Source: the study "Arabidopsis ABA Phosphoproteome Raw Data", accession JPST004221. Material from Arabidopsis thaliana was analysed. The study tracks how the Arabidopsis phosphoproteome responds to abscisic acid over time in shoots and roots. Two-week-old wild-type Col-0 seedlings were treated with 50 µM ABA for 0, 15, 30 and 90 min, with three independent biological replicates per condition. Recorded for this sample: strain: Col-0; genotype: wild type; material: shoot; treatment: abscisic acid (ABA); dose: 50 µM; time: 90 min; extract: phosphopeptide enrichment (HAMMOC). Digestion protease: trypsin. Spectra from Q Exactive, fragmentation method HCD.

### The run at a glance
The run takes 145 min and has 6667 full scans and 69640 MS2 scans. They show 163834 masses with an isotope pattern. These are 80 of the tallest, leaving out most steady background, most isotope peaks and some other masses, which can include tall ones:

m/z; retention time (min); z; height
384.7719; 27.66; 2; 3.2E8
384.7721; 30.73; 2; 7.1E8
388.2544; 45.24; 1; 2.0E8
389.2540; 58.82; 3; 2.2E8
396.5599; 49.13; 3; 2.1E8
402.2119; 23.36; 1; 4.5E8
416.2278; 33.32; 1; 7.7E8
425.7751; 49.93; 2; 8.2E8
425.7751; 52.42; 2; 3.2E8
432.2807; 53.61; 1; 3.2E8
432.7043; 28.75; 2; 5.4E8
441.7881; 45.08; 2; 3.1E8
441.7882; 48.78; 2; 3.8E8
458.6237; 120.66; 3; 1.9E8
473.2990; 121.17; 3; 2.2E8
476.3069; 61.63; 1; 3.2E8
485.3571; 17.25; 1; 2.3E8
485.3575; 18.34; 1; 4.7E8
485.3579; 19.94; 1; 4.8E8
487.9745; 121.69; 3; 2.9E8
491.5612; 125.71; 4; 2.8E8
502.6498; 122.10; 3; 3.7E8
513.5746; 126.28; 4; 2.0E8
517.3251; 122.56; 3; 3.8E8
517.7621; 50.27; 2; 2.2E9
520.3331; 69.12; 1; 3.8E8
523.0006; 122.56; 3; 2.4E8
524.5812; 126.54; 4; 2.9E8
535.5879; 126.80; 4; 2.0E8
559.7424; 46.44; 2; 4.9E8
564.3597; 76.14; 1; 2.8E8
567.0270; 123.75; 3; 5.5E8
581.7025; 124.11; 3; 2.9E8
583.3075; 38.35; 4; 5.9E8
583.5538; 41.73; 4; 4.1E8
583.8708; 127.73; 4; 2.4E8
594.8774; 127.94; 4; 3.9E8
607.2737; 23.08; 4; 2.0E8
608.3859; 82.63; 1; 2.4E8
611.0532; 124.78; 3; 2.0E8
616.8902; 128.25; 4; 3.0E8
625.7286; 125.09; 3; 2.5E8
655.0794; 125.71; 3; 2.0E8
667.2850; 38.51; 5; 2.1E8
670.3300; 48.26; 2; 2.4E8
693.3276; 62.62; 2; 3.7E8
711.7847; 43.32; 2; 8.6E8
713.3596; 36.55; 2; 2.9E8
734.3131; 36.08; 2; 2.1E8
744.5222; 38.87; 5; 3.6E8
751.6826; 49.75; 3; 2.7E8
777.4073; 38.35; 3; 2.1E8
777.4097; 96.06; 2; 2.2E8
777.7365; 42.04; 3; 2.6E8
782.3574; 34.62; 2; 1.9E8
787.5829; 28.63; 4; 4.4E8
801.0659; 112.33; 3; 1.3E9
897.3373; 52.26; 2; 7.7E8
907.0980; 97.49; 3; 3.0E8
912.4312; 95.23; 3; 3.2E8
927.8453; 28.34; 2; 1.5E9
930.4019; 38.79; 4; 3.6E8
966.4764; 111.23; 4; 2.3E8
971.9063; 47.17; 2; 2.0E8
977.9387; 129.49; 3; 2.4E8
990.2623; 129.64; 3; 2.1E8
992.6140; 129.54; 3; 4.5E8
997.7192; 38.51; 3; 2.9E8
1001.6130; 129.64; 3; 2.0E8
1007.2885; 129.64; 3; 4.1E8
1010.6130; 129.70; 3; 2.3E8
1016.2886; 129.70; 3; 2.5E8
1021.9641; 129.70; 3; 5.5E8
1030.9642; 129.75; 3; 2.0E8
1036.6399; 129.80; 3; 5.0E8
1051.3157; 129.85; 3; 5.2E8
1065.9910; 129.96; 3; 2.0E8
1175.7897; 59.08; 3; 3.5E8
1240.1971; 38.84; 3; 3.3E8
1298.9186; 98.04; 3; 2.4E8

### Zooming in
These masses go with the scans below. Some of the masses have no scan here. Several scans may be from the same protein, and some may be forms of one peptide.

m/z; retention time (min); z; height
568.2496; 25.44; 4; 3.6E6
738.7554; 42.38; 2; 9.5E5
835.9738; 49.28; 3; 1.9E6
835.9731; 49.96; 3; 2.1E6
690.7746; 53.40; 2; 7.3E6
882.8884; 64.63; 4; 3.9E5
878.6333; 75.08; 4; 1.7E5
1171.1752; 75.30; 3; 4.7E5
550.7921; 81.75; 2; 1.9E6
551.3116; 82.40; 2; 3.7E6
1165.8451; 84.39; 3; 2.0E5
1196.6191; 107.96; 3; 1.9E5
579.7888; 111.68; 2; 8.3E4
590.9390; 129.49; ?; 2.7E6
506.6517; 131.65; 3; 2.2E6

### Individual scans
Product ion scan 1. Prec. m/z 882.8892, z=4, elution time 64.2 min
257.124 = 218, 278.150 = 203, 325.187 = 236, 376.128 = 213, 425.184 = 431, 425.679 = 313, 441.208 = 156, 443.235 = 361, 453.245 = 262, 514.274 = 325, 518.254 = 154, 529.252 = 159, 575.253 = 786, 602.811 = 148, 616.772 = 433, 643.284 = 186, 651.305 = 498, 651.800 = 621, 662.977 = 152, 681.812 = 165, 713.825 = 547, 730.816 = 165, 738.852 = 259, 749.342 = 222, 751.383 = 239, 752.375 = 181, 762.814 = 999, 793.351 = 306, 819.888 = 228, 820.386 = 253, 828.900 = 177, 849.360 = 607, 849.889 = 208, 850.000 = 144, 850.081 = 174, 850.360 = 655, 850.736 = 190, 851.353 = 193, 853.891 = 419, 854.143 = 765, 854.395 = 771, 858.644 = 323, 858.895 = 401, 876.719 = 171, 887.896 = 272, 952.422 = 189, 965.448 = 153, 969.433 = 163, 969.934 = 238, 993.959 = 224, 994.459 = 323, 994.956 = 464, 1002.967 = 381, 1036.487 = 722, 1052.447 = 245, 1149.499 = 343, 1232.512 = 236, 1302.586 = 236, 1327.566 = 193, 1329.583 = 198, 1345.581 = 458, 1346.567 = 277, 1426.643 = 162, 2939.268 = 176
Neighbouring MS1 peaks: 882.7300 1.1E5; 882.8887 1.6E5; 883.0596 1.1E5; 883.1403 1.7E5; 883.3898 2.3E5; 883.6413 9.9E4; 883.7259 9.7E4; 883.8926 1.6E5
Peak identities:
257.124  QQ internal
376.128  PPT[+79.9663] internal
425.679  y8-H2O 2+
441.208  PSQQ internal
443.235  y5
518.254  b11-H2O 2+
529.252  b5-H2O
575.253  y11 2+
616.772  y12-H3PO4 2+
713.825  y14-H3PO4 2+
730.816  y14-CH4SO 2+
738.852  b15-NH3 2+
749.342  y15-H3PO4 2+
762.814  y14 2+
819.888  b16-H2O 2+
820.386  b16-NH3 2+
828.900  b16 2+
887.896  y17-H3PO4 2+
965.448  b10-NH3
969.433  y18-H3PO4 2+
969.934  y18-H3PO4 2+ 13C
993.959  b19-H2O 2+
994.459  b19-NH3 2+
994.956  b19-NH3 2+ 13C
1002.967  b19 2+
1036.487  b11-NH3
1052.447  y10
1149.499  y11
1329.583  y13-H3PO4
1426.643  y14-H3PO4
Best match: QPPSHPPPGSAPSQQYYNAPPT[+79.9663]PPSM[+15.9949]YDGPGGR
Assignment confidence: high, 90%
Protein: AT5G14540 protein (At5g14540, B9DHK3)

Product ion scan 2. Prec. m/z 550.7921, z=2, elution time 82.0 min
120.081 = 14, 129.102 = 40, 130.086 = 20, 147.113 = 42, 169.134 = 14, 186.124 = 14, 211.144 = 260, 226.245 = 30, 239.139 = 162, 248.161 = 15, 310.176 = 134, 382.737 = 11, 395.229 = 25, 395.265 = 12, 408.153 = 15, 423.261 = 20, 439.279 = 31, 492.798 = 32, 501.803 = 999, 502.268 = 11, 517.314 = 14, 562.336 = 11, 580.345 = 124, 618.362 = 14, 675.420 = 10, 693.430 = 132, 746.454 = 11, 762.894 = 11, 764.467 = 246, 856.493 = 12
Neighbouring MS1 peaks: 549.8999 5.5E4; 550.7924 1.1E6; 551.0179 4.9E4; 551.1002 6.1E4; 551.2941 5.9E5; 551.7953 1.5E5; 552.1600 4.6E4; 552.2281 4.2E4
Peak identities:
120.081  immonium F
129.102  y1-H2O
130.086  y1-NH3
147.113  y1
186.124  GK internal
239.139  b2-H3PO4
248.161  y2
310.176  b3-H3PO4
382.737  y7 2+
395.229  y3
408.153  b3
423.261  b4-H3PO4
439.279  y8 2+
501.803  precursor-H3PO4 2+
562.336  y5-H2O
580.345  y5
675.420  y6-H2O
693.430  y6
746.454  y7-H2O
764.467  y7
856.493  b8-H3PO4
Best match: [+42.0106]-T[+79.9663]IALGKFTK
Assignment confidence: very high, 99%
Protein: Photosystem II D2 protein (psbD, P56761)

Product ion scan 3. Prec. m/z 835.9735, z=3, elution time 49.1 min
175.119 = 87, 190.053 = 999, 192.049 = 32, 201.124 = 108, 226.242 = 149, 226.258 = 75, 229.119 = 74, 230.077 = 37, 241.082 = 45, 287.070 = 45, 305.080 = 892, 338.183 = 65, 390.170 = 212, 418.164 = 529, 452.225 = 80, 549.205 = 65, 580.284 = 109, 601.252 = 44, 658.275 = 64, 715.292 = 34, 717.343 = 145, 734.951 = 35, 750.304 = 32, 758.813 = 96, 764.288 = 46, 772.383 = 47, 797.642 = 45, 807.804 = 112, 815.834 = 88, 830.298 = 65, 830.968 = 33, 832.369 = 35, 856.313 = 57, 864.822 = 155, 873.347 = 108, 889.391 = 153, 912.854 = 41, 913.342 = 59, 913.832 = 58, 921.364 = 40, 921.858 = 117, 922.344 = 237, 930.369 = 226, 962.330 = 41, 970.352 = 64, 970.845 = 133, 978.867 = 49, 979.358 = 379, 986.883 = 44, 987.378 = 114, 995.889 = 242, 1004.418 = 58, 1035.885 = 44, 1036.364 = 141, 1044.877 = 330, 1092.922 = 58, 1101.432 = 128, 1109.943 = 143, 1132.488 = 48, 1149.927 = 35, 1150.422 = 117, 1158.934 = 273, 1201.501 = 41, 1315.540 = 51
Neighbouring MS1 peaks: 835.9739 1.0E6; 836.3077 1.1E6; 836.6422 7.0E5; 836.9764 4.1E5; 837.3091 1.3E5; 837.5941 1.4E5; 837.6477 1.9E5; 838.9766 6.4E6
Peak identities:
175.119  y1
190.053  b1
201.124  DL-CO internal
229.119  DL internal
230.077  ND internal
241.082  b2-CH4SO
287.070  b2-H2O
305.080  b2
338.183  y2
390.170  a3
418.164  b3
452.225  y3
549.205  b4
580.284  y4
601.252  y10-H3PO4 2+
658.275  y11-H3PO4 2+
715.292  y12-H3PO4 2+
717.343  y5
758.813  y13-H3PO4 2+
764.288  y12 2+
807.804  y13 2+
815.834  y14-H3PO4 2+
830.298  precursor-NH3 3+
832.369  y6
856.313  y14-NH3 2+
864.822  y14 2+
873.347  y15-H3PO4 2+
889.391  y7
922.344  y15 2+
930.369  y16-H3PO4 2+
962.330  b8-NH3
970.352  y16-H2O 2+
970.845  y16-NH3 2+
978.867  b17-H3PO4 2+
979.358  b8
995.889  y17-H3PO4 2+
1004.418  y8
1035.885  b18-H3PO4 2+
1036.364  y17-NH3 2+
1044.877  y17 2+
1109.943  y19-H3PO4 2+
1132.488  y9
1149.927  y19-H2O 2+
1150.422  y19-NH3 2+
1158.934  y19 2+
1201.501  y10-H3PO4
1315.540  y11-H3PO4
Best match: [+42.0106]-M[+15.9949]DLMNDNSNNS[+79.9663]QDGDHQNYR
Assignment confidence: very high, 99%
Protein: AT5G14540 protein (At5g14540, B9DHK3)

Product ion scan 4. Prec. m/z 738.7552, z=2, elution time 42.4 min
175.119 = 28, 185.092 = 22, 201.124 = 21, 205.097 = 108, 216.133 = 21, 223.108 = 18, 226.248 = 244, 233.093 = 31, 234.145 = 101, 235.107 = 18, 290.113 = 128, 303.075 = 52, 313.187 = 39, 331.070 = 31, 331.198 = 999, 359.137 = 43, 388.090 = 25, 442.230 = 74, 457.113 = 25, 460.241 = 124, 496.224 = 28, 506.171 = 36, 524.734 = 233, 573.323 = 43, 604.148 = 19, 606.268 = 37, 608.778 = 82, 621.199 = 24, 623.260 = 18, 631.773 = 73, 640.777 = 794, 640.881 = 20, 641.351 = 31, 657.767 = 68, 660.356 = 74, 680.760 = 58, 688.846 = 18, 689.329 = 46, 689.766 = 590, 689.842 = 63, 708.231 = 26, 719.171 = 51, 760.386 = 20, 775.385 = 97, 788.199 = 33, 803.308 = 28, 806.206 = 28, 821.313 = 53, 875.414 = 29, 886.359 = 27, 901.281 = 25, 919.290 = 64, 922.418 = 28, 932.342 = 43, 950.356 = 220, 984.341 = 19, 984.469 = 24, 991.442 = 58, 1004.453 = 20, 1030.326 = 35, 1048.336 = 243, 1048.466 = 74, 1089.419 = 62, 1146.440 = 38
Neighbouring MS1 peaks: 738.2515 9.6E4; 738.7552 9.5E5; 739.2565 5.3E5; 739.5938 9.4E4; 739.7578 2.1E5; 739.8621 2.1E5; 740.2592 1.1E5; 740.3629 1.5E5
Peak identities:
185.092  PS internal
201.124  SL internal
216.133  y2-H2O
233.093  b2-H3PO4
234.145  y2
290.113  b3-H3PO4
303.075  a2
313.187  y3-H2O
331.070  b2
331.198  y3
388.090  b3
442.230  y4-H2O
457.113  b4-H3PO4
460.241  y4
496.224  y9-H3PO4 2+
524.734  y10-H3PO4 2+
573.323  y5
604.148  b5-H3PO4
606.268  y11-H3PO4 2+
660.356  y6
689.766  precursor-H3PO4 2+
719.171  b6-H3PO4
775.385  y7
806.206  b7-H3PO4
919.290  b8-H3PO4
922.418  y8
991.442  y9-H3PO4
1048.336  b9-H3PO4
1048.466  y10-H3PO4
1089.419  y9
1146.440  y10
Best match: S[+79.9663]YGS[+79.9663]M[+15.9949]DSLEPSK
Assignment confidence: very high, 99%
Protein: AT5G14540 protein (At5g14540, B9DHK3)

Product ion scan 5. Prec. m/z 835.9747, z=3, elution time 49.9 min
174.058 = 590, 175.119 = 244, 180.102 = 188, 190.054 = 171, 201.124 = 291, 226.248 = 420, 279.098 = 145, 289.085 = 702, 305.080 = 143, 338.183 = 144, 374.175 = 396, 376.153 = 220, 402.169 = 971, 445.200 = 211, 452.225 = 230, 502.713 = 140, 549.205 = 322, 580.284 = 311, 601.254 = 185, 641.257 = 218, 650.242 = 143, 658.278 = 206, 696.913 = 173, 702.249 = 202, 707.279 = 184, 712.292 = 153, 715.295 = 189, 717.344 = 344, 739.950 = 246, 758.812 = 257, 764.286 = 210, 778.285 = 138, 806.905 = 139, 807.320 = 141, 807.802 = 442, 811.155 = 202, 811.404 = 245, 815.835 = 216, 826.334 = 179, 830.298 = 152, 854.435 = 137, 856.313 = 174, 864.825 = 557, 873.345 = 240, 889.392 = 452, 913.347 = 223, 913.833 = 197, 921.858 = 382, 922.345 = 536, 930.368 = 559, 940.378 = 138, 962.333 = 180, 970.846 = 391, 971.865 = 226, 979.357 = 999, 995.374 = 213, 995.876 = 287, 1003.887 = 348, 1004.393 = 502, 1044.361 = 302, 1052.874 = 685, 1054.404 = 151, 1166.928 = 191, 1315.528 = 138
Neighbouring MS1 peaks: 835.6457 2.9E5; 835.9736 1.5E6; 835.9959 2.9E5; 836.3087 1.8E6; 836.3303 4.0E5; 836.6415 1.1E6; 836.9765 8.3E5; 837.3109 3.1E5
Same precursor as scan 3. A modification may sit on another residue here, which would move the fragments between the two sites. The peaks in common include that scan's y2, y3, y4, y5, y7, y12 2+, y13 2+ and y14 2+.
Peak identities:
174.058  b1
175.119  y1
289.085  b2
338.183  y2
374.175  a3
376.153  DLM[+15.9949] internal
402.169  b3
445.200  y7 2+
452.225  y3
502.713  y8 2+
549.205  b4
580.284  y4
601.254  y10-H3PO4 2+
650.242  y10 2+
658.278  y11-H3PO4 2+
702.249  y17 3+
715.295  y12-H3PO4 2+
717.344  y5
739.950  y18 3+
758.812  y13-H3PO4 2+
764.286  y12 2+
778.285  y19 3+
807.802  y13 2+
815.835  y14-H3PO4 2+
830.298  precursor-NH3 3+
856.313  y14-NH3 2+
864.825  y14 2+
873.345  y15-H3PO4 2+
889.392  y7
930.368  y16-H3PO4 2+
962.333  b8-NH3
970.846  y16-NH3 2+
979.357  b8
1003.887  y17-H3PO4 2+
1004.393  y17-H3PO4 2+ 13C
1044.361  y17-NH3 2+
1052.874  y17 2+
1166.928  y19 2+
Best match: [+42.0106]-MDLM[+15.9949]NDNSNNS[+79.9663]QDGDHQNYR
Assignment confidence: very high, 99%
Protein: AT5G14540 protein (At5g14540, B9DHK3)

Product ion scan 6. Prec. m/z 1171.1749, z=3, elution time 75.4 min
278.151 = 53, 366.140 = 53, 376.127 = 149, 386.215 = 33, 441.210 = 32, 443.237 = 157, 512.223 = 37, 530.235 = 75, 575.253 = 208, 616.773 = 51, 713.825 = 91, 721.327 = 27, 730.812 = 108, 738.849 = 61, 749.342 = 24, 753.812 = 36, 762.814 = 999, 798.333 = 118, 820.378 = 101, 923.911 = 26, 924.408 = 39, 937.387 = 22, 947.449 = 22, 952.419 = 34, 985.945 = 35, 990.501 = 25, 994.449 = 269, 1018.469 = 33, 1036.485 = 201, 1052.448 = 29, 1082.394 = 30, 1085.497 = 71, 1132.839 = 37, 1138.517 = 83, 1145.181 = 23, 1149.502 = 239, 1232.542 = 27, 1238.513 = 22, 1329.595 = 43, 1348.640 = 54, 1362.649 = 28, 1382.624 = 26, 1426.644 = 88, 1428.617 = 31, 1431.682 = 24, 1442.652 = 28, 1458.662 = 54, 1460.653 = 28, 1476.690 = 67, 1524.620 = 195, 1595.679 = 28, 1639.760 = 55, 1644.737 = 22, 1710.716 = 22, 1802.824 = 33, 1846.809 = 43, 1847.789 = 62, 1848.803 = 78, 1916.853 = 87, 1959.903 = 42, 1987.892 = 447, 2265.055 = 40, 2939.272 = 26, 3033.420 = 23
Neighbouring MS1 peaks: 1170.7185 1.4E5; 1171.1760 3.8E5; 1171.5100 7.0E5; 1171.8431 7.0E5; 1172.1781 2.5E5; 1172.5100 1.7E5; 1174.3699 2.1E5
Compared with scan 1, the neutral mass is about 17.02 Da lighter. The peaks in common include scan 1's y5, y10, y11, y11 2+ and y14 2+. Shifted by that mass, divided by the ion's charge: scan 1's b16 2+ to 820.378, b19 2+ to 994.449.
Peak identities:
278.151  a3
376.127  PPT[+79.9663] internal
386.215  y4
441.210  PSQQ internal
443.237  y5
512.223  b5-H2O
530.235  b5
575.253  y11 2+
616.773  y12-H3PO4 2+
713.825  y14-H3PO4 2+
721.327  y7
730.812  y14-CH4SO 2+
738.849  b15 2+
749.342  y15-H3PO4 2+
753.812  y14-H2O 2+
762.814  y14 2+
798.333  y15 2+
820.378  b16 2+
937.387  y9-H2O
985.945  b19-NH3 2+
994.449  b19 2+
1018.469  b11-H2O
1036.485  b11
1052.448  y10
1085.497  y11-CH4SO
1138.517  precursor-H3PO4 3+
1149.502  y11
1232.542  y12-H3PO4
1238.513  y22 2+
1329.595  y13-H3PO4
1348.640  b14
1426.644  y14-H3PO4
1442.652  y28-H3PO4 2+
1476.690  b15
1524.620  y14
1639.760  b16
1802.824  b17
1916.853  b18
1959.903  a19
1987.892  b19
2265.055  b22-H3PO4
Best match: [-17.0265]-QPPSHPPPGSAPSQQYYNAPPT[+79.9663]PPSM[+15.9949]YDGPGGR
Assignment confidence: very high, 99%
Protein: AT5G14540 protein (At5g14540, B9DHK3)

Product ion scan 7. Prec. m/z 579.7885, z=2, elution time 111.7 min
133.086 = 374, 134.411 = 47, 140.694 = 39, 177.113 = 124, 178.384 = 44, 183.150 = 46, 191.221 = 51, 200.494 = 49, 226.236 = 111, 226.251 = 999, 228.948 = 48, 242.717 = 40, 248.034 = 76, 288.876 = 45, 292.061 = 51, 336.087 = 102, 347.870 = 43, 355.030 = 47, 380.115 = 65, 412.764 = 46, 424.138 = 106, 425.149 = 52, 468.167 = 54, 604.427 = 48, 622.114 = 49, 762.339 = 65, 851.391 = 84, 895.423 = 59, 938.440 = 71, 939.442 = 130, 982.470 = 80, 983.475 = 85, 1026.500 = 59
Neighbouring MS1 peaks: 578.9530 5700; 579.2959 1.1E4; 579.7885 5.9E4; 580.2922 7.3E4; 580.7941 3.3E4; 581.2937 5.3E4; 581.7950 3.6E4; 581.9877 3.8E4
Peak identities: none
Best match: unassigned

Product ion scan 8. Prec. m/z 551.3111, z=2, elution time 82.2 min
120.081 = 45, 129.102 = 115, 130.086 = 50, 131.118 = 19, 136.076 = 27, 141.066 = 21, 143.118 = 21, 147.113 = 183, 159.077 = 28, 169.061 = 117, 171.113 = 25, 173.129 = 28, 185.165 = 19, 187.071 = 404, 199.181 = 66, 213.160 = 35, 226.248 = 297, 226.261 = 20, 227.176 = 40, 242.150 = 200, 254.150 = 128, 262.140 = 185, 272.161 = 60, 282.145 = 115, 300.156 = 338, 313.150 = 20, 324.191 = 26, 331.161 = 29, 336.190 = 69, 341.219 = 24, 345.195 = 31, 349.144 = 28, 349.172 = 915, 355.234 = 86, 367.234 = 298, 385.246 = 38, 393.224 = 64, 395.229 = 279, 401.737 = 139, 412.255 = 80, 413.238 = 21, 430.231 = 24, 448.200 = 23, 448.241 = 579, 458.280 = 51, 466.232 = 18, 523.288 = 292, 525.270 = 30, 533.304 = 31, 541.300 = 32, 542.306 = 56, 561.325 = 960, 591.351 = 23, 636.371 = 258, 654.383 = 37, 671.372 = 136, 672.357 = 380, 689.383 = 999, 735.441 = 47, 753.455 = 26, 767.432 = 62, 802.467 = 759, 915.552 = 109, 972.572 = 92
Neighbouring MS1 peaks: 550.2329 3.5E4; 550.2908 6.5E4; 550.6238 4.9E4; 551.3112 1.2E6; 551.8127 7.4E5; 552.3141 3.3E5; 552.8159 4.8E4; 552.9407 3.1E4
Peak identities:
129.102  y1-H2O
130.086  y1-NH3
143.118  GL-CO internal
147.113  y1
159.077  a2
169.061  b2-H2O
171.113  GL internal
185.165  LV-CO internal
187.071  b2
199.181  LL-CO internal
213.160  LV internal
227.176  LL internal
242.150  LQ internal
262.140  y2
272.161  a3
282.145  b3-H2O
300.156  b3
331.161  y3-H2O
336.190  y6-H2O 2+
341.219  QLV internal
345.195  y6 2+
349.172  y3
355.234  LLQ internal
385.246  a4
393.224  y7-NH3 2+
395.229  b4-H2O
401.737  y7 2+
412.255  GLLQ internal
413.238  b4
430.231  y4-H2O
448.241  y4
458.280  y8 2+
523.288  b5-H2O
541.300  b5
542.306  precursor-H2O 2+
561.325  y5
636.371  b6-H2O
654.383  b6
671.372  y6-H2O
672.357  y6-NH3
689.383  y6
735.441  b7-H2O
753.455  b7
802.467  y7
915.552  y8
972.572  y9
Best match: EGLLQLVSDK
Assignment confidence: very high, 99%
Protein: L-ascorbate peroxidase 1, cytosolic (APX1, Q05431)

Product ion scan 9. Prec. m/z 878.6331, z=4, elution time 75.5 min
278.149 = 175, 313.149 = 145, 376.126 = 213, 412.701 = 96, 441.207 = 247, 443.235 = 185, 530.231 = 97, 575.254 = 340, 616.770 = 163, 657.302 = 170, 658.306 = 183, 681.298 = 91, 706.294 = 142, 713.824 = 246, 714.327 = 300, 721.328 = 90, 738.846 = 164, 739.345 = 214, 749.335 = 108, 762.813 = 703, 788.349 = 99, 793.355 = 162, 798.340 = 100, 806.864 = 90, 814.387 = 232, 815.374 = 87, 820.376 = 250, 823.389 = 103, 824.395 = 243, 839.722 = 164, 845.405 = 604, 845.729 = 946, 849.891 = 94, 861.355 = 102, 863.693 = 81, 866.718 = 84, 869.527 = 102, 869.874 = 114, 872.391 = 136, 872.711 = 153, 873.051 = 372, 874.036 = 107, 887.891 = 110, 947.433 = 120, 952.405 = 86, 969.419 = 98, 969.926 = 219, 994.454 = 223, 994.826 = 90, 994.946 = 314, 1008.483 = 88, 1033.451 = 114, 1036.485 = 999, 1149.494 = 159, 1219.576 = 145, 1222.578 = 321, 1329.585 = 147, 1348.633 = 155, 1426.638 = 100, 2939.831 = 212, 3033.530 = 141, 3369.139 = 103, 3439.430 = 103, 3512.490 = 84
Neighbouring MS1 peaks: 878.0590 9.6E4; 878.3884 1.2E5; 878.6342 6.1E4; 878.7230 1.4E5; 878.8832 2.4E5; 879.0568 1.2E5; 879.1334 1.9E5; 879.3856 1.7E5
Same neutral mass as scan 6, in a different charge state and at about the same time. Recurring here: scan 6's b16 2+, b19 2+, y5, y7, y11, y11 2+, y14 2+ and y15 2+.
Peak identities:
278.149  a3
313.149  PSQ internal
376.126  PPT[+79.9663] internal
441.207  PSQQ internal
443.235  y5
530.231  b5
575.254  y11 2+
616.770  y12-H3PO4 2+
713.824  y14-H3PO4 2+
714.327  y14-H3PO4 2+ 13C
721.328  y7
738.846  b15 2+
739.345  b15 2+ 13C
749.335  y15-H3PO4 2+
762.813  y14 2+
798.340  y15 2+
820.376  b16 2+
887.891  y17-H3PO4 2+
947.433  b10-H2O
969.419  y18-H3PO4 2+
969.926  y18-H3PO4 2+ 13C
994.454  b19 2+
1033.451  y19-H3PO4 2+
1036.485  b11
1149.494  y11
1329.585  y13-H3PO4
1348.633  b14
1426.638  y14-H3PO4
Best match: [-17.0265]-QPPSHPPPGSAPSQQYYNAPPT[+79.9663]PPSM[+15.9949]YDGPGGR
Assignment confidence: high, 90%
Protein: AT5G14540 protein (At5g14540, B9DHK3)

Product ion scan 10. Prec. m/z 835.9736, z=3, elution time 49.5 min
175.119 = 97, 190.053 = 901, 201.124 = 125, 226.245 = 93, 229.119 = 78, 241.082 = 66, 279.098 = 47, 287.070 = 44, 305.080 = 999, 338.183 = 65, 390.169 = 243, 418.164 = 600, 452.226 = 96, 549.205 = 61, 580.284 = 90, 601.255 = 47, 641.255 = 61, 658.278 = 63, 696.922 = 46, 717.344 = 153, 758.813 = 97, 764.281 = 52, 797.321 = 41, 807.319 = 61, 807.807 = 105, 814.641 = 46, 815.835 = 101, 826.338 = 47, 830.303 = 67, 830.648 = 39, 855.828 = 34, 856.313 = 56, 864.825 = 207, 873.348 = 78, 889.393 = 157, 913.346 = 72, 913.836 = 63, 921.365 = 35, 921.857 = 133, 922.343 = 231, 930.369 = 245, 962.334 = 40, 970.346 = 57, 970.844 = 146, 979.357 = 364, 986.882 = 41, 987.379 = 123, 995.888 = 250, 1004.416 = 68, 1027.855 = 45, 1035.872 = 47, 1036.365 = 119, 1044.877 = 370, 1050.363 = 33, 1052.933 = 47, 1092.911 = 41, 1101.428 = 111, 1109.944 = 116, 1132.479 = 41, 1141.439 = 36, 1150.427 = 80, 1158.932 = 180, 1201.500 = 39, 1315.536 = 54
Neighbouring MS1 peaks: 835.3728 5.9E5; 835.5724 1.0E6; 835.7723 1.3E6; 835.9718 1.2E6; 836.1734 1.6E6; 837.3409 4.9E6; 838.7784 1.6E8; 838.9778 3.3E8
Same precursor as scan 3 and at about the same time. Recurring here: scan 3's y8, y9, y12 2+, y13 2+, y14 2+, y15 2+, y17 2+ and y19 2+.
Peak identities:
175.119  y1
190.053  b1
201.124  DL-CO internal
229.119  DL internal
241.082  b2-CH4SO
287.070  b2-H2O
305.080  b2
338.183  y2
390.169  a3
418.164  b3
452.226  y3
549.205  b4
580.284  y4
601.255  y10-H3PO4 2+
658.278  y11-H3PO4 2+
696.922  y17 3+
717.344  y5
758.813  y13-H3PO4 2+
764.281  y12 2+
807.807  y13 2+
814.641  precursor-CH4SO 3+
815.835  y14-H3PO4 2+
830.303  precursor-NH3 3+
856.313  y14-NH3 2+
864.825  y14 2+
873.348  y15-H3PO4 2+
889.393  y7
922.343  y15 2+
930.369  y16-H3PO4 2+
970.346  y16-H2O 2+
970.844  y16-NH3 2+
979.357  b8
995.888  y17-H3PO4 2+
1004.416  y8
1027.855  b17 2+
1035.872  b18-H3PO4 2+
1036.365  y17-NH3 2+
1044.877  y17 2+
1092.911  y18-NH3 2+
1101.428  y18 2+
1109.944  y19-H3PO4 2+
1132.479  y9
1150.427  y19-NH3 2+
1158.932  y19 2+
1201.500  y10-H3PO4
1315.536  y11-H3PO4
Best match: [+42.0106]-M[+15.9949]DLMNDNSNNS[+79.9663]QDGDHQNYR
Assignment confidence: very high, 99%
Protein: AT5G14540 protein (At5g14540, B9DHK3)

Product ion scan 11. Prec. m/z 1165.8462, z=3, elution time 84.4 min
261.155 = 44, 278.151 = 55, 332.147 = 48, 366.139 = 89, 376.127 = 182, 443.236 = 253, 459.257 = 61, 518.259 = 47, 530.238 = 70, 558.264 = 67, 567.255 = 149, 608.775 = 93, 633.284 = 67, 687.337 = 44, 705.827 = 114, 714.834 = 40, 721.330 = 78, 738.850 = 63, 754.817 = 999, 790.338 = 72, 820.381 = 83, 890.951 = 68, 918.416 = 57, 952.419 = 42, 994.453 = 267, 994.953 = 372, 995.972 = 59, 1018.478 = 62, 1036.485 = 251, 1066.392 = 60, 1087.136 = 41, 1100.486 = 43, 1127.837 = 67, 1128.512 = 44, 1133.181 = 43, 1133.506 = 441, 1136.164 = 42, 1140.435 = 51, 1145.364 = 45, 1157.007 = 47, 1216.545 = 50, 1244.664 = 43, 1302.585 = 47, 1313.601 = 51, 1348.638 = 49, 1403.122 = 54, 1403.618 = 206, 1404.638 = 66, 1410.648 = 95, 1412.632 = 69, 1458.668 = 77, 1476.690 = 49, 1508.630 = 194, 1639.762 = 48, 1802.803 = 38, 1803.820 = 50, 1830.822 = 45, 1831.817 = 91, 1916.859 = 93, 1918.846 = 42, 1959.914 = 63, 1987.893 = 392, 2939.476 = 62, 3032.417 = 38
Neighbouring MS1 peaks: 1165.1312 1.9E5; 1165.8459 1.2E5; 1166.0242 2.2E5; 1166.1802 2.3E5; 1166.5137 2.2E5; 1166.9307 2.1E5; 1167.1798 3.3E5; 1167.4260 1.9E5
Compared with scan 6, the neutral mass is about 15.99 Da lighter. Recurring here: scan 6's b16, b16 2+, b17, b18, b19, b19 2+, y5 and y7. Shifted by that mass, divided by the ion's charge: scan 6's y11 to 1133.506, y11 2+ to 567.255, y14 to 1508.630, y14 2+ to 754.817, y15 2+ to 790.338.
Peak identities:
278.151  a3
376.127  PPT[+79.9663] internal
443.236  y5
530.238  b5
558.264  y6
567.255  y11 2+
608.775  y12-H3PO4 2+
705.827  y14-H3PO4 2+
721.330  y7
738.850  b15 2+
754.817  y14 2+
790.338  y15 2+
820.381  b16 2+
994.453  b19 2+
994.953  b19 2+ 13C
1018.478  b11-H2O
1036.485  b11
1133.181  precursor-H3PO4 3+
1133.506  y11
1216.545  y12-H3PO4
1313.601  y13-H3PO4
1348.638  b14
1410.648  y14-H3PO4
1458.668  b15-H2O
1476.690  b15
1508.630  y14
1639.762  b16
1802.803  b17
1803.820  b17 13C
1916.859  b18
1959.914  a19
1987.893  b19
Best match: [-17.0265]-QPPSHPPPGSAPSQQYYNAPPT[+79.9663]PPSMYDGPGGR
Assignment confidence: high, 90%
Protein: AT5G14540 protein (At5g14540, B9DHK3)

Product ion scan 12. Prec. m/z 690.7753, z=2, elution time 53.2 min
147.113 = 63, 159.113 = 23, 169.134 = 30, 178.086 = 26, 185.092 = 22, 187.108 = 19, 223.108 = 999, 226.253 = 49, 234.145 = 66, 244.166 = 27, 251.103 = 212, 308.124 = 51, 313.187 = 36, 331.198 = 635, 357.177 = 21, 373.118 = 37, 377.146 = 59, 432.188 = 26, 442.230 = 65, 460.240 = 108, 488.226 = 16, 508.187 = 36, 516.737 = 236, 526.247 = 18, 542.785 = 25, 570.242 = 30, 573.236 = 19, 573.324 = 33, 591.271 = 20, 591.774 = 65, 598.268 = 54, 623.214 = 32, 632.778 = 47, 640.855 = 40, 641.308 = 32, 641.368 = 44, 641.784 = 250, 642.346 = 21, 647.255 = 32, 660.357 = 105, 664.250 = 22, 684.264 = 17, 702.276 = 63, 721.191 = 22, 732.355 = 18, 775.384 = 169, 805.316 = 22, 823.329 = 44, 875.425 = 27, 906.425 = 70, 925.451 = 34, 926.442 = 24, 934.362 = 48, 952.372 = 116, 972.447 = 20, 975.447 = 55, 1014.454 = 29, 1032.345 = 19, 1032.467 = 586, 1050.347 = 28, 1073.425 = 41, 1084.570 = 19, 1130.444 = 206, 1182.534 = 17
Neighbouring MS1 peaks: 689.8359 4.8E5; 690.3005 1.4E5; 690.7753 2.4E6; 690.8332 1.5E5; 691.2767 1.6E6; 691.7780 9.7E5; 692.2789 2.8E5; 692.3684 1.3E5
Relative to scan 4, the neutral mass is about 95.96 Da lighter. Recurring here: scan 4's y2, y3, y4, y5, y6 and y7.
Peak identities:
147.113  y1
185.092  PS internal
223.108  a2
234.145  y2
251.103  b2
308.124  b3
313.187  y3-H2O
331.198  y3
377.146  b4-H3PO4
442.230  y4-H2O
460.240  y4
488.226  y9-H3PO4 2+
508.187  b5-H3PO4
516.737  y10-H3PO4 2+
573.324  y5
598.268  y11-H3PO4 2+
623.214  b6-H3PO4
641.784  precursor-H3PO4 2+
642.346  y6-H2O
647.255  y11 2+
660.357  y6
721.191  b6
775.384  y7
823.329  b8-H3PO4
906.425  y8
952.372  b9-H3PO4
975.447  y9-H3PO4
1032.345  b9-H2O
1032.467  y10-H3PO4
1050.347  b9
1073.425  y9
1130.444  y10
Best match: SYGS[+79.9663]MDSLEPSK
Assignment confidence: very high, 99%
Protein: AT5G14540 protein (At5g14540, B9DHK3)

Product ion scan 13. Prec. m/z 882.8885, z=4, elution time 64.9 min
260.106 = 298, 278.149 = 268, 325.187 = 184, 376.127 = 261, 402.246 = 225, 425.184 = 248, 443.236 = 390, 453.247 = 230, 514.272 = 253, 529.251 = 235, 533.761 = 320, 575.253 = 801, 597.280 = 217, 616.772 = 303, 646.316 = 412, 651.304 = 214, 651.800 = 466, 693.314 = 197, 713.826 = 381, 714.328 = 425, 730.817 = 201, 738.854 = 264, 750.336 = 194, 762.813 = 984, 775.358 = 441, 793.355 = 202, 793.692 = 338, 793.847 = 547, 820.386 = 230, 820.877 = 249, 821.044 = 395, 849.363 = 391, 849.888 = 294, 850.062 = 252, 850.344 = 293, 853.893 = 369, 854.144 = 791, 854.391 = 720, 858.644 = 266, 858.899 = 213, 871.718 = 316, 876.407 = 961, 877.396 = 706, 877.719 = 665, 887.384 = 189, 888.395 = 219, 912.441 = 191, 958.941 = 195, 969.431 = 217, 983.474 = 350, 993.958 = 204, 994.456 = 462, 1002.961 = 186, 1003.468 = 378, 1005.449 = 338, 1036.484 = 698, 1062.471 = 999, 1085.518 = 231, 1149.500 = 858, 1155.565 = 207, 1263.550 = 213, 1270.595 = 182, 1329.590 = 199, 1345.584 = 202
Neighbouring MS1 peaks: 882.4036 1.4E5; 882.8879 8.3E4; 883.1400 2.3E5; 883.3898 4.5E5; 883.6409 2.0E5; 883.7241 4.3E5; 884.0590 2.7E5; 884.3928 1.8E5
Same precursor as scan 1. Shared peaks include scan 1's b19 2+, y5, y11, y11 2+ and y14 2+.
Peak identities:
376.127  PPT[+79.9663] internal
443.236  y5
529.251  b5-H2O
575.253  y11 2+
616.772  y12-H3PO4 2+
713.826  y14-H3PO4 2+
714.328  y14-H3PO4 2+ 13C
730.817  y14-CH4SO 2+
738.854  b15-NH3 2+
762.813  y14 2+
820.386  b16-NH3 2+
850.344  y8-H2O
969.431  y18-H3PO4 2+
993.958  b19-H2O 2+
994.456  b19-NH3 2+
1002.961  b19 2+
1003.468  b19 2+ 13C
1036.484  b11-NH3
1149.500  y11
1329.590  y13-H3PO4
Best match: QPPSHPPPGSAPSQQYYNAPPT[+79.9663]PPSM[+15.9949]YDGPGGR
Assignment confidence: low, 60%
Protein: AT5G14540 protein (At5g14540, B9DHK3), if the peptide is right

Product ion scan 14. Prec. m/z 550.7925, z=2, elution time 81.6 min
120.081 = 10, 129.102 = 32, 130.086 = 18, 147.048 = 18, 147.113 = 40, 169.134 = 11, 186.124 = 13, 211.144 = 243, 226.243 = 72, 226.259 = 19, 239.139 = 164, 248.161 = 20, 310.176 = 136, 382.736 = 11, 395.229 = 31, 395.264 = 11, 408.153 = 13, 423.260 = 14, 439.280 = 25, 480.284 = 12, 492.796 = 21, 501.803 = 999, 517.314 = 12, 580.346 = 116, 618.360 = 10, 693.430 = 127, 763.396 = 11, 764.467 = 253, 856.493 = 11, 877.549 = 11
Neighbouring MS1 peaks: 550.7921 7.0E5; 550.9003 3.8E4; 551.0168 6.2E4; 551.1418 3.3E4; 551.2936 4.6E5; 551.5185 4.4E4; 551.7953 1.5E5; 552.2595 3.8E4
The same precursor as scan 2 and at about the same time. Recurring here: scan 2's y1, y2, y3, y5, y6, y7, y7 2+ and y8 2+.
Peak identities:
120.081  immonium F
129.102  y1-H2O
130.086  y1-NH3
147.113  y1
186.124  GK internal
239.139  b2-H3PO4
248.161  y2
310.176  b3-H3PO4
382.736  y7 2+
395.229  y3
408.153  b3
423.260  b4-H3PO4
439.280  y8 2+
480.284  b5-H3PO4
501.803  precursor-H3PO4 2+
580.346  y5
693.430  y6
764.467  y7
856.493  b8-H3PO4
877.549  y8
Best match: [+42.0106]-T[+79.9663]IALGKFTK
Assignment confidence: very high, 99%
Protein: Photosystem II D2 protein (psbD, P56761)

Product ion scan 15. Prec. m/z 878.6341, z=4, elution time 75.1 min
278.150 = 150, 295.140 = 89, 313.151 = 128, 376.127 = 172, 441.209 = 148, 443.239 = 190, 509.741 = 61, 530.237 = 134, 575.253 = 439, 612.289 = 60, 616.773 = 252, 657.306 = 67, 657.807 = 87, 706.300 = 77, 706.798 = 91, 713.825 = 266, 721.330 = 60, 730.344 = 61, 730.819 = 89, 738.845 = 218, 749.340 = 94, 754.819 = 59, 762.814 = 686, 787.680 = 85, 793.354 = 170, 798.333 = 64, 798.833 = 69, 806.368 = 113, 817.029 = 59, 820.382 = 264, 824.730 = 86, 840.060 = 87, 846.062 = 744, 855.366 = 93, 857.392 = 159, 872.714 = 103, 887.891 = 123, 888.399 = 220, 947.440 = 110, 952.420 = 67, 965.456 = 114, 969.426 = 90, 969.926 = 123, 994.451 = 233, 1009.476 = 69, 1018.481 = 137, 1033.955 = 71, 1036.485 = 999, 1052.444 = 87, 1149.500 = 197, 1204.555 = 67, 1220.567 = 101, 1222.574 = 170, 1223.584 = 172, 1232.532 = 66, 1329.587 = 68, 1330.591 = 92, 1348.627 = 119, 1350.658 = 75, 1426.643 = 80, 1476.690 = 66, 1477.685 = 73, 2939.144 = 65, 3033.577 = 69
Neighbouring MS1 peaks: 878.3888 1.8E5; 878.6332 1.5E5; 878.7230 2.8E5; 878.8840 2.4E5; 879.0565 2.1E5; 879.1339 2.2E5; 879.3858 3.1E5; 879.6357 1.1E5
The same precursor as scan 9 and at about the same time. Shared peaks include that scan's b16 2+, b19 2+, y5, y7, y11, y11 2+, y14 2+ and y15 2+.
Peak identities:
278.150  a3
295.140  PSQ-H2O internal
313.151  PSQ internal
376.127  PPT[+79.9663] internal
441.209  PSQQ internal
443.239  y5
509.741  b11-H2O 2+
530.237  b5
575.253  y11 2+
616.773  y12-H3PO4 2+
713.825  y14-H3PO4 2+
721.330  y7
730.819  y14-CH4SO 2+
738.845  b15 2+
749.340  y15-H3PO4 2+
762.814  y14 2+
798.333  y15 2+
798.833  y15 2+ 13C
806.368  y16-H3PO4 2+
820.382  b16 2+
887.891  y17-H3PO4 2+
888.399  y17-H3PO4 2+ 13C
947.440  b10-H2O
965.456  b10
969.426  y18-H3PO4 2+
969.926  y18-H3PO4 2+ 13C
994.451  b19 2+
1018.481  b11-H2O
1036.485  b11
1052.444  y10
1149.500  y11
1220.567  b13
1232.532  y12-H3PO4
1329.587  y13-H3PO4
1330.591  y13-H3PO4 13C
1348.627  b14
1426.643  y14-H3PO4
1476.690  b15
1477.685  b15 13C
Best match: [-17.0265]-QPPSHPPPGSAPSQQYYNAPPT[+79.9663]PPSM[+15.9949]YDGPGGR
Assignment confidence: very high, 99%
Protein: AT5G14540 protein (At5g14540, B9DHK3)

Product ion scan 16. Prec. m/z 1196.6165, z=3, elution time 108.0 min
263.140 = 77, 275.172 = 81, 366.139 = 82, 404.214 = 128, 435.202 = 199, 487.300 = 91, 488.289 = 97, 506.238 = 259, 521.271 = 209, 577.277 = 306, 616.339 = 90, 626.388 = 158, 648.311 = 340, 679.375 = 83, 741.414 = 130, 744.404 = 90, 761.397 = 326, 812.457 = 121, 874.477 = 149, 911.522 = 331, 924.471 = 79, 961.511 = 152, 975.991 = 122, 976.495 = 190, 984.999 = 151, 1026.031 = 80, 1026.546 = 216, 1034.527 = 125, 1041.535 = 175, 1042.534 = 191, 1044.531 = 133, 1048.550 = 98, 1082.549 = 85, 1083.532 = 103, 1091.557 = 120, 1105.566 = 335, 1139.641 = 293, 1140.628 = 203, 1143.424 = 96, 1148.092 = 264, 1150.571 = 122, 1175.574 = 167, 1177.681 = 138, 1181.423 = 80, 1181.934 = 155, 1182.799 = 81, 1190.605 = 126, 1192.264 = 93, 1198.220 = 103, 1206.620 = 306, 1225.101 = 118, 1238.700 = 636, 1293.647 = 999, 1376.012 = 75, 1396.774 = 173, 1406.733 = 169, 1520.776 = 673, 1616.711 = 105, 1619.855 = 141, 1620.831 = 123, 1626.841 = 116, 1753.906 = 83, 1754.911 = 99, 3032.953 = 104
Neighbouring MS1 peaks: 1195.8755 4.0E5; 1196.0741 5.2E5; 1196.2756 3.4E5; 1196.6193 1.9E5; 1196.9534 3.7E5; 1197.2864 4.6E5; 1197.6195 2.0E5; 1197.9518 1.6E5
Peak identities:
275.172  y3
435.202  y4
506.238  y5
577.277  y6
626.388  b6
648.311  y7
741.414  b7
761.397  y8
812.457  b8
874.477  y9
911.522  b9
961.511  y10
975.991  b21-H2O 2+
976.495  b21-NH3 2+
984.999  b21 2+
1026.031  b22-NH3 2+
1026.546  b10
1034.527  b22 2+
1048.550  y11
1082.549  b23-H2O 2+
1091.557  b23 2+
1105.566  y12
1139.641  b11
1148.092  b24 2+
1175.574  y26 2+
1190.605  precursor-H2O 3+
1206.620  y13
1225.101  y27 2+
1238.700  b12
1293.647  y14
1396.774  b14
1406.733  y15
1520.776  y16
1619.855  y17
1753.906  b19
1754.911  b19 13C
Best match: KVEGLVDAVDIVGTGGDGANTVNISTGSSILAAAC[+57.0215]GAK
Assignment confidence: very high, 99%
Protein: Anthranilate phosphoribosyltransferase, chloroplastic (PAT1, Q02166)

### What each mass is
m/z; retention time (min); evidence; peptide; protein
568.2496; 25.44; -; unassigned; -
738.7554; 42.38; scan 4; S[+79.9663]YGS[+79.9663]M[+15.9949]DSLEPSK; AT5G14540 protein (B9DHK3)
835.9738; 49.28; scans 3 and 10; [+42.0106]-M[+15.9949]DLMNDNSNNS[+79.9663]QDGDHQNYR; AT5G14540 protein (B9DHK3)
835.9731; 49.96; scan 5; [+42.0106]-MDLM[+15.9949]NDNSNNS[+79.9663]QDGDHQNYR; AT5G14540 protein (B9DHK3)
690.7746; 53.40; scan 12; SYGS[+79.9663]MDSLEPSK; AT5G14540 protein (B9DHK3)
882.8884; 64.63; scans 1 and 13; QPPSHPPPGSAPSQQYYNAPPT[+79.9663]PPSM[+15.9949]YDGPGGR; AT5G14540 protein (B9DHK3)
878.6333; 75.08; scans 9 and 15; [-17.0265]-QPPSHPPPGSAPSQQYYNAPPT[+79.9663]PPSM[+15.9949]YDGPGGR; AT5G14540 protein (B9DHK3)
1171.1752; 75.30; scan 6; [-17.0265]-QPPSHPPPGSAPSQQYYNAPPT[+79.9663]PPSM[+15.9949]YDGPGGR; AT5G14540 protein (B9DHK3)
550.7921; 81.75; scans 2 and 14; [+42.0106]-T[+79.9663]IALGKFTK; psbD
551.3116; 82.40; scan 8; EGLLQLVSDK; APX1
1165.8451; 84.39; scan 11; [-17.0265]-QPPSHPPPGSAPSQQYYNAPPT[+79.9663]PPSMYDGPGGR; AT5G14540 protein (B9DHK3)
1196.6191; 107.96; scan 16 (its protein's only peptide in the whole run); KVEGLVDAVDIVGTGGDGANTVNISTGSSILAAAC[+57.0215]GAK; PAT1 (rests on one peptide)
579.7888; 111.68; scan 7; unassigned; -
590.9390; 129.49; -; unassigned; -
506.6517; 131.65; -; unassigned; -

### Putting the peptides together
- Scans 1, 3, 4, 5, 6, 9, 10, 11, 12 and 15: 3 peptides of AT5G14540 protein (At5g14540, B9DHK3). These scans cover residues 18-37, 101-112 and 370-402 of its 547 residues. Scan 13 may belong here too.